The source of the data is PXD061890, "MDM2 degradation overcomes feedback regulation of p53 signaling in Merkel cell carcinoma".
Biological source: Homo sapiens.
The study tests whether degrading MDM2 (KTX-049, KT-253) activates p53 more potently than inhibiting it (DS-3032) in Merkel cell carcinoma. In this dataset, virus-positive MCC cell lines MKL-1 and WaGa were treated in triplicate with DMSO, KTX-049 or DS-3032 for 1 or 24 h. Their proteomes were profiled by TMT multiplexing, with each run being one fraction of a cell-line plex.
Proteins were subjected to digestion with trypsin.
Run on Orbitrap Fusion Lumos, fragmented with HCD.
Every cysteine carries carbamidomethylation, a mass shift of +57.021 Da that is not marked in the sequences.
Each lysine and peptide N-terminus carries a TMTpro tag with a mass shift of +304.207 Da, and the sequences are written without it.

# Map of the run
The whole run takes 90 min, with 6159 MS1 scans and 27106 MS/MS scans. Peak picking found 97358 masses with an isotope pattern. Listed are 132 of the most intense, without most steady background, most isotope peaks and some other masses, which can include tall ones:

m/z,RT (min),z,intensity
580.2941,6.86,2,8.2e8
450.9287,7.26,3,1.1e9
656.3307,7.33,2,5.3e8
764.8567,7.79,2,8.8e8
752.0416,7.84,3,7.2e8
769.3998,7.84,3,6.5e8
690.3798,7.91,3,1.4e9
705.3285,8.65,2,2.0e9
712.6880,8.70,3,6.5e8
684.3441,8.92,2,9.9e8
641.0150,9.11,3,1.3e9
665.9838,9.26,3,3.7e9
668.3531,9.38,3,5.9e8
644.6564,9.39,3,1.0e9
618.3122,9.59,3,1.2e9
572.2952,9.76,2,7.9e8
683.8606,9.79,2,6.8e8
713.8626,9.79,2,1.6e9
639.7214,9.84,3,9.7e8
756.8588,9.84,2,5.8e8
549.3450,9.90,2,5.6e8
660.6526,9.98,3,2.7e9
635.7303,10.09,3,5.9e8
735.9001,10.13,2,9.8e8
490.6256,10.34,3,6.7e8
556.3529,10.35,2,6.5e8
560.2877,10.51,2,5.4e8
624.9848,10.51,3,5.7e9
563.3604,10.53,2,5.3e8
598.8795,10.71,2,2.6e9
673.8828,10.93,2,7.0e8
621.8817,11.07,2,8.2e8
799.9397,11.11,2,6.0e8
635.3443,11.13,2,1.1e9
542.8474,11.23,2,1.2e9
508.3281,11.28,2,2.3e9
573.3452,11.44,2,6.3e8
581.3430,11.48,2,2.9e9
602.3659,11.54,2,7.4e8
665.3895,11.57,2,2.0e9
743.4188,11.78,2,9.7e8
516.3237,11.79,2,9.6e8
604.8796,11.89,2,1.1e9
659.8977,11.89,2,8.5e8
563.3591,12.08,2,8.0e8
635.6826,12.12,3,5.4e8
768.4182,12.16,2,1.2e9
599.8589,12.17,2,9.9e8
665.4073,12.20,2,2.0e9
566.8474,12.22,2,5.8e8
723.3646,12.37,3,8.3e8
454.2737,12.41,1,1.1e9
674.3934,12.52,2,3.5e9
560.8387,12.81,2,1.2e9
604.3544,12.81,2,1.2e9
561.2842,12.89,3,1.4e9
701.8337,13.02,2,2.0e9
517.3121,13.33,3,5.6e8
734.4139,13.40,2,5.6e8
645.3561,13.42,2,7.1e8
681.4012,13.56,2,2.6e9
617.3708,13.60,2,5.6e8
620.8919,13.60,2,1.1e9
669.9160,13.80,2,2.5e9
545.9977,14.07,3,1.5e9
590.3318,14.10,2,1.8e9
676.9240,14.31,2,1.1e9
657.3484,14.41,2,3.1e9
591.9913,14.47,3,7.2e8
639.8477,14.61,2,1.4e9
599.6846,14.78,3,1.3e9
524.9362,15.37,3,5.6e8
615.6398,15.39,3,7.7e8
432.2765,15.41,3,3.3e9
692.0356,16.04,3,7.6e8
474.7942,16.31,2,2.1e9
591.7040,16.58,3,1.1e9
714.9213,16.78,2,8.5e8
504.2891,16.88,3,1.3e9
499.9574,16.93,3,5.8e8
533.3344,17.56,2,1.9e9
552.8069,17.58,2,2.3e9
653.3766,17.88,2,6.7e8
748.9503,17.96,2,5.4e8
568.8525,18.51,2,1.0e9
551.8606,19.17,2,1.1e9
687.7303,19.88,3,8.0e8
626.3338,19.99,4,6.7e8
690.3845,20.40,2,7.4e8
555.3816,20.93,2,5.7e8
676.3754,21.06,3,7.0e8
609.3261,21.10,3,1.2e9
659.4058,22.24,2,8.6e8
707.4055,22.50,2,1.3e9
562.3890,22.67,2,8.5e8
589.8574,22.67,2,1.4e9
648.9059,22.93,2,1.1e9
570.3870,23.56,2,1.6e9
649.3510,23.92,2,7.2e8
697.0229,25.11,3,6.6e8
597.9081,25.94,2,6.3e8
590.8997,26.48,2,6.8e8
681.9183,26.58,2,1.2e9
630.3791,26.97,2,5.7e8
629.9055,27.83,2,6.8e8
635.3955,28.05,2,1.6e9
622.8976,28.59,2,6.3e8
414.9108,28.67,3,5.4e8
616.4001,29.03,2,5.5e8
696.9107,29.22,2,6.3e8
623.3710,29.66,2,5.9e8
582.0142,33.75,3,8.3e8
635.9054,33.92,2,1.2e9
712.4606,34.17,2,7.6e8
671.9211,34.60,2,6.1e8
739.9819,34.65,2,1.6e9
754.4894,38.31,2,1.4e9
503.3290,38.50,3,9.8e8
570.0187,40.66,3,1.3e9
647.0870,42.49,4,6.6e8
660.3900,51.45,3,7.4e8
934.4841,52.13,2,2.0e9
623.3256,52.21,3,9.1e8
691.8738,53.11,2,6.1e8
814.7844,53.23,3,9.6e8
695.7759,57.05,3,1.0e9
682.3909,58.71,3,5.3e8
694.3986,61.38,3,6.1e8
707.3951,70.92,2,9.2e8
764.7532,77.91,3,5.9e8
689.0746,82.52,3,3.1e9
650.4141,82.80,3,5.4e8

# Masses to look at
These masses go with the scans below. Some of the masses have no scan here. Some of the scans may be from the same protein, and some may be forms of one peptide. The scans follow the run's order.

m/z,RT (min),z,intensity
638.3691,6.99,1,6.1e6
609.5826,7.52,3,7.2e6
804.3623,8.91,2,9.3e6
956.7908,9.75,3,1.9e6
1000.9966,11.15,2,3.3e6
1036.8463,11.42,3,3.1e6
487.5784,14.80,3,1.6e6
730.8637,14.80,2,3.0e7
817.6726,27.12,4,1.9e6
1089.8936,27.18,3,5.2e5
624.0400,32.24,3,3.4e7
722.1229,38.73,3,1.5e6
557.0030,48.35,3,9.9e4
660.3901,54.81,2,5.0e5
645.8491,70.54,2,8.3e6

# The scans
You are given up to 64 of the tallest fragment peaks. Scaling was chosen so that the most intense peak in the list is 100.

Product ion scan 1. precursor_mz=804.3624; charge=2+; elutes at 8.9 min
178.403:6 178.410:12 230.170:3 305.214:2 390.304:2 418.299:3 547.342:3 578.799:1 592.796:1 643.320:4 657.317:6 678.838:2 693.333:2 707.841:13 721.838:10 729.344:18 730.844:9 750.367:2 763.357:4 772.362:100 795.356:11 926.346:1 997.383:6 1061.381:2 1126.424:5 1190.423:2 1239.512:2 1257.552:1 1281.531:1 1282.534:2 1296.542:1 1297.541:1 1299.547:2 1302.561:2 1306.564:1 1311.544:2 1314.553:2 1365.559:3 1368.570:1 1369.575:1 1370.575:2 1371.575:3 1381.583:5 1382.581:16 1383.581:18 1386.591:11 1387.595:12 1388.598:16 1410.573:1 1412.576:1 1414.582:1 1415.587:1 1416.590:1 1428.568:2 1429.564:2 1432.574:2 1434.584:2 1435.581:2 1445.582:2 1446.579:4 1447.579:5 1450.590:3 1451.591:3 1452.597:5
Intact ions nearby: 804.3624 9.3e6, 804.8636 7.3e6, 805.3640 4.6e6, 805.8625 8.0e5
Peptide call: none found

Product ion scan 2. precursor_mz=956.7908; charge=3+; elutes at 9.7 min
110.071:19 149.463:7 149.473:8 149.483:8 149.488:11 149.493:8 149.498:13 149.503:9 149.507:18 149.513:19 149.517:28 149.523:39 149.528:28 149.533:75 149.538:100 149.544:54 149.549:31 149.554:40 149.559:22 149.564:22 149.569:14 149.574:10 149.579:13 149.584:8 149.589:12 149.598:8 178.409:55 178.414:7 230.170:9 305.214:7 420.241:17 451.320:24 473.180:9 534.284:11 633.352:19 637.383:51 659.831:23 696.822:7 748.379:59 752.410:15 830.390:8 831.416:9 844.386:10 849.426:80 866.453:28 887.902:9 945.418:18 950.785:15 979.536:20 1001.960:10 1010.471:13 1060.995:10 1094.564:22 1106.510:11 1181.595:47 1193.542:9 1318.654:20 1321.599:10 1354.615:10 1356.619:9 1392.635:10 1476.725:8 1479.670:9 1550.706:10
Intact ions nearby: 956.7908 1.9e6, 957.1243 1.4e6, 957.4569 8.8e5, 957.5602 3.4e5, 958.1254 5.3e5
Peptide call: DNVDTPCSQASAHSDLNDGEK, probability 0.99
Source protein: Histone-lysine N-methyltransferase 2C (KMT2C, Q8NEZ4)
Assignments:
* 110.071 = imm(H)
* 305.214 = whole tag
* 420.241 = b1
* 451.320 = y1
* 473.180 = int(PCSQ)
* 534.284 = b2
* 633.352 = b3
* 637.383 = y3
* 659.831 = y9²⁺
* 748.379 = b4
* 752.410 = y4
* 831.416 = b5-H2O
* 844.386 = b13²⁺
* 849.426 = b5
* 866.453 = y5
* 887.902 = b14²⁺
* 945.418 = b15²⁺
* 950.785 = prec-H2O³⁺
* 979.536 = y6
* 1001.960 = b16²⁺
* 1010.471 = y16²⁺
* 1060.995 = y17²⁺
* 1094.564 = y7
* 1106.510 = b7
* 1181.595 = y8
* 1193.542 = b8
* 1318.654 = y9
* 1321.599 = b9
* 1392.635 = b10
* 1476.725 = y11
* 1479.670 = b11
* 1550.706 = b12

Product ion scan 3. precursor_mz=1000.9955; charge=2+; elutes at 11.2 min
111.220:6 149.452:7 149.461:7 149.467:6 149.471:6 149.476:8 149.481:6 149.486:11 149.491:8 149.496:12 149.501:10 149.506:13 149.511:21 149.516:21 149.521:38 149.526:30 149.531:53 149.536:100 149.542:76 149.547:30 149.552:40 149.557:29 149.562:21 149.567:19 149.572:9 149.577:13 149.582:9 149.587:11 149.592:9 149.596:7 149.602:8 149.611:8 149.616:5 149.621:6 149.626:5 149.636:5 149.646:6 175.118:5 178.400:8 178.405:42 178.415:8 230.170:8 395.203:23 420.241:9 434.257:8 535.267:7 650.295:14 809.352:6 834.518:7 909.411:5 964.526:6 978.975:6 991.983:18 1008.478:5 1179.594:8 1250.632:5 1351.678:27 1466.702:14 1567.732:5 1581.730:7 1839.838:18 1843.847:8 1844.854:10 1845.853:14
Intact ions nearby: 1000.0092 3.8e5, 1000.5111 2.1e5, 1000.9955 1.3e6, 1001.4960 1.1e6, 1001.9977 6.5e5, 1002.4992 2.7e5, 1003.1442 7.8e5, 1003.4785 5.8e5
Peptide call: DDDTASVTSLNSSATGR, probability 0.90
Source protein: Transcription initiation factor TFIID subunit 1 (TAF1, P21675)
Assignments:
* 175.118 = y1
* 420.241 = b1
* 535.267 = b2
* 650.295 = b3
* 909.411 = b6
* 991.983 = prec-H2O²⁺
* 1008.478 = b7
* 1179.594 = y12
* 1250.632 = y13
* 1351.678 = y14
* 1466.702 = y15
* 1581.730 = y16

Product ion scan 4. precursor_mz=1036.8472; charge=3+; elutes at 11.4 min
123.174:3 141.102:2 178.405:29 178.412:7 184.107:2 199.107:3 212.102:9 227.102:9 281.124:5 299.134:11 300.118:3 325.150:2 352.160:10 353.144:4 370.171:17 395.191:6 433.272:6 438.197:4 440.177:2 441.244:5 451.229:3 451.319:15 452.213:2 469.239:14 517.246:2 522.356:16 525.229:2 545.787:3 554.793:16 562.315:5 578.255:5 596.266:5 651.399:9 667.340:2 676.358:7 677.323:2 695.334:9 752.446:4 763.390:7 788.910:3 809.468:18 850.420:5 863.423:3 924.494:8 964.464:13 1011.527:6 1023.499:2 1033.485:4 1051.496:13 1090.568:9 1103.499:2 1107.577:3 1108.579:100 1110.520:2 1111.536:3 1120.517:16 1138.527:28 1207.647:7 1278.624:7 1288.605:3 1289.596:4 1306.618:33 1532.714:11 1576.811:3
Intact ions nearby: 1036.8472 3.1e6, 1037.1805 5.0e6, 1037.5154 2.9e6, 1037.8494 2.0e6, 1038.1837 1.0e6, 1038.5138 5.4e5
Peptide call: QENSSNSSPAPEPNSAVPSDGTEAK, probability 0.99
Source protein: B-cell CLL/lymphoma 7 protein family member A (BCL7A, Q4VC05)
Assignments:
* 184.107 = int(PN-CO)
* 199.107 = int(PE-CO)
* 212.102 = int(PN)
* 227.102 = int(PE)
* 281.124 = int(PNS-H2O)
* 299.134 = int(PNS)
* 300.118 = int(PSD)
* 370.171 = int(PNSA)
* 395.191 = int(PAPE)
* 433.272 = b1
* 438.197 = int(PEPN)
* 451.319 = y1
* 469.239 = int(PNSAV)
* 522.356 = y2
* 525.229 = int(PEPNS)
* 545.787 = y8-H2O²⁺
* 554.793 = y8²⁺
* 562.315 = b2
* 596.266 = int(PEPNSA)
* 651.399 = y3
* 676.358 = b3
* 752.446 = y4
* 763.390 = b4
* 788.910 = y13²⁺
* 809.468 = y5
* 850.420 = b5
* 924.494 = y6
* 964.464 = b6
* 1011.527 = y7
* 1023.499 = a7
* 1033.485 = b7-H2O
* 1051.496 = b7
* 1090.568 = y8-H2O
* 1108.579 = y8
* 1120.517 = b8-H2O
* 1138.527 = b8
* 1207.647 = y9
* 1278.624 = a10
* 1288.605 = b10-H2O
* 1289.596 = b10-NH3
* 1306.618 = b10
* 1532.714 = b12
* 1576.811 = y13

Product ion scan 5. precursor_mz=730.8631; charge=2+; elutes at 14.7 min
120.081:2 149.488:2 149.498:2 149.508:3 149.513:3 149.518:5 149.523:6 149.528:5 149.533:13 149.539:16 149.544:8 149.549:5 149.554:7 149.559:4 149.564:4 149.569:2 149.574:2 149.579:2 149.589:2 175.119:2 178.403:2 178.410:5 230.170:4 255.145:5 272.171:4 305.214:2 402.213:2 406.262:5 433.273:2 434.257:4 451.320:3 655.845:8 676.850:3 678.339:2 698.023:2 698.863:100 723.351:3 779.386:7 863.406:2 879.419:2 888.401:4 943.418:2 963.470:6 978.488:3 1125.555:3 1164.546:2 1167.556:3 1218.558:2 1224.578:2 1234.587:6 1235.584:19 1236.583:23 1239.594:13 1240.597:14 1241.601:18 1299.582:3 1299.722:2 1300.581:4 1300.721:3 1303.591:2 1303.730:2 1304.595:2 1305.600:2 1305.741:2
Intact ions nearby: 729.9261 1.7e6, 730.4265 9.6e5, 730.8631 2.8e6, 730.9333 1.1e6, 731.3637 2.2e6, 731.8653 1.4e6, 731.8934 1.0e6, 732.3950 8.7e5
Peptide call: EM[Oxidation]TTCVFPR, probability 0.90
Source protein: Poly(A)-specific ribonuclease PARN (PARN, O95453)
Assignments:
* 120.081 = imm(F)
* 175.119 = y1
* 255.145 = y2-NH3
* 272.171 = y2
* 305.214 = whole tag
* 402.213 = y3-NH3
* 406.262 = a1
* 434.257 = b1
* 678.339 = y5
* 698.863 = prec-CH4SO²⁺
* 779.386 = y6
* 863.406 = y7-NH3
* 879.419 = b5-CH4SO
* 943.418 = b5
* 963.470 = y8-CH4SO
* 978.488 = b6-CH4SO
* 1125.555 = b7-CH4SO

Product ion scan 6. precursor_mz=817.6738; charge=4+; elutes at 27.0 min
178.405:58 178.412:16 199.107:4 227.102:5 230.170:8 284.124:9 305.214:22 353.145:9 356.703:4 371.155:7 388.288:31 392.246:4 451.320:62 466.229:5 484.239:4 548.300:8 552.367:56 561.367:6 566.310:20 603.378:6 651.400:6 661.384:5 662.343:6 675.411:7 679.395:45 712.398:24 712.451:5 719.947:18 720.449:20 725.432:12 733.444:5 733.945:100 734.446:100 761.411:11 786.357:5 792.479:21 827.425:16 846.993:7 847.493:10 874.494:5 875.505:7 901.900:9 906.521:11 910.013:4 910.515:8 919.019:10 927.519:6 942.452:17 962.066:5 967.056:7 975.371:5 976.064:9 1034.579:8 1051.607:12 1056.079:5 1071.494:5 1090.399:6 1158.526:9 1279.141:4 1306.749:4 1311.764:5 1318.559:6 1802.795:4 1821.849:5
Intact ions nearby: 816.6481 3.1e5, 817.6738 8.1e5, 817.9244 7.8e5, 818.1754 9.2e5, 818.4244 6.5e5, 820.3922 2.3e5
Peptide call: SSSLLNQKPEGSICSEDDCTK, probability 0.99
Source protein: Histone-lysine N-methyltransferase 2C (KMT2C, Q8NEZ4)
Assignments:
* 199.107 = int(PE-CO)
* 227.102 = int(PE)
* 284.124 = int(PEG)
* 305.214 = whole tag
* 356.703 = y3²⁺
* 371.155 = int(PEGS)
* 392.246 = b1
* 451.320 = y1
* 484.239 = int(PEGSI)
* 548.300 = b3-H2O
* 552.367 = y2
* 561.367 = int(QK)
* 566.310 = b3
* 651.400 = a4
* 661.384 = b4-H2O
* 675.411 = int(NQK)
* 679.395 = b4
* 712.398 = y3
* 725.432 = b8-NH3²⁺
* 733.945 = b8²⁺
* 734.446 = b8²⁺ M+1
* 792.479 = b5
* 827.425 = y4
* 846.993 = b10²⁺
* 847.493 = b10²⁺ M+1
* 875.505 = b11²⁺
* 906.521 = b6
* 910.013 = b12-H2O²⁺
* 910.515 = b12-H2O²⁺ M+1
* 919.019 = b12²⁺
* 942.452 = y5
* 967.056 = b13-NH3²⁺
* 1034.579 = b7
* 1071.494 = y6
* 1158.526 = y7
* 1318.559 = y8

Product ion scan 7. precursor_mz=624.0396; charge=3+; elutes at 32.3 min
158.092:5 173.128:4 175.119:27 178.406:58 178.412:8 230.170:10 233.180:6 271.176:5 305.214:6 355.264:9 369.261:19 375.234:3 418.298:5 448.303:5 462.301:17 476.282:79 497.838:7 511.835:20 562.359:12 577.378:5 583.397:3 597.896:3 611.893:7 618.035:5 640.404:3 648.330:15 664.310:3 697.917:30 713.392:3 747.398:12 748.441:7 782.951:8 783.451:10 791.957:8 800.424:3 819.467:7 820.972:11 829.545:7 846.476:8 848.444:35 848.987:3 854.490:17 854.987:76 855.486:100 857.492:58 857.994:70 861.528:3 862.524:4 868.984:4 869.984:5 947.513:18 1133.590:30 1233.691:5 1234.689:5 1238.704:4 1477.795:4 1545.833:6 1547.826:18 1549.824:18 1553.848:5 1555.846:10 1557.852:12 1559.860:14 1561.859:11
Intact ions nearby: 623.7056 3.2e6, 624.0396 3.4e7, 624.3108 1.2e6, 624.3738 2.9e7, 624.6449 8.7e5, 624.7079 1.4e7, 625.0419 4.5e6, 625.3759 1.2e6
Peptide call: KWVTVGDTSLR, probability 0.99
Source protein: B-cell CLL/lymphoma 7 protein family member A (BCL7A, Q4VC05) (or a close relative)
Assignments:
* 158.092 = y1-NH3
* 175.119 = y1
* 271.176 = y2-NH3
* 305.214 = whole tag
* 369.261 = b1²⁺
* 375.234 = y3
* 462.301 = b2²⁺
* 476.282 = y4
* 511.835 = b3²⁺
* 562.359 = b4²⁺
* 611.893 = b5²⁺
* 618.035 = prec-H2O³⁺
* 640.404 = b6²⁺
* 648.330 = y6
* 697.917 = b7²⁺
* 747.398 = y7
* 748.441 = b8²⁺
* 782.951 = b9-H2O²⁺
* 783.451 = b9-H2O²⁺ M+1
* 791.957 = b9²⁺
* 848.444 = y8
* 947.513 = y9
* 1133.590 = y10

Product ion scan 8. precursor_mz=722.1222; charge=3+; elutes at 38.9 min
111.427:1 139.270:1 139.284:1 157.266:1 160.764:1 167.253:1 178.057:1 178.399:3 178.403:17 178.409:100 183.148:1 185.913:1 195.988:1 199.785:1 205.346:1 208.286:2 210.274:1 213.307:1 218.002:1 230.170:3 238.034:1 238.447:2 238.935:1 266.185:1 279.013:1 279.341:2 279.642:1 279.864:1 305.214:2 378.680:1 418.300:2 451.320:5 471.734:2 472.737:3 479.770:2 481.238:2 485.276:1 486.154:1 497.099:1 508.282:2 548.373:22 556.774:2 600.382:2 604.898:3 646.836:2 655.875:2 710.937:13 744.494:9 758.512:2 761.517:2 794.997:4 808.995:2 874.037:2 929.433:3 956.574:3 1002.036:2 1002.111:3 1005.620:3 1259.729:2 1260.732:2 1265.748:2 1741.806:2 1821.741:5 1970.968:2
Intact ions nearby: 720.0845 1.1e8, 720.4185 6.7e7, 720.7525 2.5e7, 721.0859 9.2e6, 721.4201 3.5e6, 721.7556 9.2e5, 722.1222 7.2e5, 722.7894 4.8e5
Peptide call: LGTSLKPDPVPK, probability 0.98
Source protein: Histone-lysine N-methyltransferase 2C (KMT2C, Q8NEZ4)
Assignments:
* 305.214 = whole tag
* 418.300 = b1
* 451.320 = y1
* 548.373 = y2
* 604.898 = b6²⁺
* 710.937 = b8²⁺
* 744.494 = y4
* 794.997 = y9²⁺
* 808.995 = b10²⁺
* 874.037 = y11²⁺
* 956.574 = y6

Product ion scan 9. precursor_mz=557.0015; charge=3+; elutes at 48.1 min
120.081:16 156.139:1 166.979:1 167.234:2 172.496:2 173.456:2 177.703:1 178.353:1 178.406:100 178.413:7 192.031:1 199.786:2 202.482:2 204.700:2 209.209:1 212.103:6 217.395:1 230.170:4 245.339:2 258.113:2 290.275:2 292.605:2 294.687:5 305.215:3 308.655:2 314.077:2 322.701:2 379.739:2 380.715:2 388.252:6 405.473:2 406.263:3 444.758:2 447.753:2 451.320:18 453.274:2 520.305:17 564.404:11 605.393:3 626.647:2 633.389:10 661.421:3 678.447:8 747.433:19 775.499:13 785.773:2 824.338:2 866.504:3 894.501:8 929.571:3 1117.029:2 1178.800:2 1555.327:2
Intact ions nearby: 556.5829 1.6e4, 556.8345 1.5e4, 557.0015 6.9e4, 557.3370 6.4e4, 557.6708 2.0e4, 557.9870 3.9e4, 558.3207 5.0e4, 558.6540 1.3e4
Peptide call: TNINFPNLK, probability 0.99
Source protein: Histone-lysine N-methyltransferase 2C (KMT2C, Q8NEZ4)
Assignments:
* 120.081 = imm(F)
* 212.103 = int(PN)
* 305.215 = whole tag
* 379.739 = y4-NH3²⁺
* 388.252 = y4²⁺
* 406.263 = b1
* 451.320 = y1
* 453.274 = y5-NH3²⁺
* 520.305 = b2
* 564.404 = y2
* 605.393 = a3
* 633.389 = b3
* 661.421 = y3-NH3
* 678.447 = y3
* 747.433 = b4
* 775.499 = y4
* 866.504 = a5
* 894.501 = b5

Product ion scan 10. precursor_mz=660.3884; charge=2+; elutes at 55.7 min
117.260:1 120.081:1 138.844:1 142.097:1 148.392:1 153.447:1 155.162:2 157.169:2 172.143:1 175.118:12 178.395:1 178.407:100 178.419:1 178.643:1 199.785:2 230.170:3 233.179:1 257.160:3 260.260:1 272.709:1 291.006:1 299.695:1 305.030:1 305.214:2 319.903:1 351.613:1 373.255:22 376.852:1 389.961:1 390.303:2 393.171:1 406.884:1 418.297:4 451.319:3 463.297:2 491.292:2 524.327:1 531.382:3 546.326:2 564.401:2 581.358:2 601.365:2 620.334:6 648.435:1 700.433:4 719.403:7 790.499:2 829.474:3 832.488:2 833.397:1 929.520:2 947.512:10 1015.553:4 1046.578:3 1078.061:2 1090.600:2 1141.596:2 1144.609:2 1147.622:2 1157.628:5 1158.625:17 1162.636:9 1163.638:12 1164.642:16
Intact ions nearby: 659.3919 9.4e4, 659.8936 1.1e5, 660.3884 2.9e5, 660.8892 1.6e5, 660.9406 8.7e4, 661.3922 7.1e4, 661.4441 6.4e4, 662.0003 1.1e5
Peptide call: WEVIDVVR, probability 0.99
Source protein: Transcription initiation factor TFIID subunit 1 (TAF1, P21675) (or a close relative)
Assignments:
* 175.118 = y1
* 257.160 = y2-NH3
* 305.214 = whole tag
* 373.255 = y3
* 463.297 = a1
* 491.292 = b1
* 601.365 = y5
* 620.334 = b2
* 700.433 = y6
* 719.403 = b3
* 829.474 = y7
* 832.488 = b4
* 947.512 = b5
* 1046.578 = b6

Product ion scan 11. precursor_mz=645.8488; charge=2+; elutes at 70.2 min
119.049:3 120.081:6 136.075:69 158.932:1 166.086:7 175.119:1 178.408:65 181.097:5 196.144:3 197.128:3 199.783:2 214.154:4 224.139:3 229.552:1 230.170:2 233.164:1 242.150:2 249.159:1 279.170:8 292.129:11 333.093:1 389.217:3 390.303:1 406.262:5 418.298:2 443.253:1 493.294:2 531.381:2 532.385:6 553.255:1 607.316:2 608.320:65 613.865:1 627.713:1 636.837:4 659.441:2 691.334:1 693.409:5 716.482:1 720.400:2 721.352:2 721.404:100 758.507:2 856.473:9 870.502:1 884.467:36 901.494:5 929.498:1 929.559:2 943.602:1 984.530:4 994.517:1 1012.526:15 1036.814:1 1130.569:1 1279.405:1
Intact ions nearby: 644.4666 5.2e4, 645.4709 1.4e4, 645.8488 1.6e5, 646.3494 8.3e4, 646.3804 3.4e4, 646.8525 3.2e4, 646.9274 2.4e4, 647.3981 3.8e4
Peptide call: TSDLYQLF, probability 0.99
Source protein: Poly(A)-specific ribonuclease PARN (PARN, O95453)
Assignments:
* 120.081 = imm(F)
* 136.075 = imm(Y)
* 166.086 = y1
* 214.154 = int(QL-CO)
* 242.150 = int(QL)
* 279.170 = y2
* 292.129 = int(YQ)
* 389.217 = y3-H2O
* 406.262 = b1
* 493.294 = b2
* 608.320 = b3
* 636.837 = prec-H2O²⁺
* 693.409 = a4
* 721.404 = b4
* 856.473 = a5
* 884.467 = b5
* 984.530 = a6
* 994.517 = b6-H2O
* 1012.526 = b6

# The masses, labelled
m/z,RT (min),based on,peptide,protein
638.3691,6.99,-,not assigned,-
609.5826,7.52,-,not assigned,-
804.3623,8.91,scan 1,not assigned,-
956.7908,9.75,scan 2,DNVDTPCSQASAHSDLNDGEK,KMT2C
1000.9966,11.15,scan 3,DDDTASVTSLNSSATGR,TAF1
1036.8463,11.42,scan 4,QENSSNSSPAPEPNSAVPSDGTEAK,BCL7A
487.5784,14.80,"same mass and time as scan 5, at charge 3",EM[Oxidation]TTCVFPR,PARN
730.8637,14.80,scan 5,EM[Oxidation]TTCVFPR,PARN
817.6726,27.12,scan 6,SSSLLNQKPEGSICSEDDCTK,KMT2C
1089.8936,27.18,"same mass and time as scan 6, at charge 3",SSSLLNQKPEGSICSEDDCTK,KMT2C
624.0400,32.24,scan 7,KWVTVGDTSLR,BCL7A (or a close relative)
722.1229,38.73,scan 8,LGTSLKPDPVPK,KMT2C
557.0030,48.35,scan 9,TNINFPNLK,KMT2C
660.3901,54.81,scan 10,WEVIDVVR,TAF1 (or a close relative)
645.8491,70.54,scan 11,TSDLYQLF,PARN

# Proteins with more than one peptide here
- Scans 2, 6, 8 and 9: 4 peptides of Histone-lysine N-methyltransferase 2C (KMT2C, Q8NEZ4). These scans cover residues 1657-1665, 2847-2867, 3786-3806 and 4386-4397 of its 4911 residues.
- Scans 3 and 10: 2 peptides of Transcription initiation factor TFIID subunit 1 (TAF1, P21675). These scans cover residues 1044-1051 and 1168-1184 of its 1893 residues. 1 of the peptides could also come from a close relative.
- Scans 4 and 7: 2 peptides of B-cell CLL/lymphoma 7 protein family member A (BCL7A, Q4VC05). These scans cover residues 34-44 and 107-131 of its 210 residues. 1 of the peptides could also come from a close relative.
- Scans 5 and 11: 2 peptides of Poly(A)-specific ribonuclease PARN (PARN, O95453). These scans cover residues 313-321 and 458-465 of its 639 residues.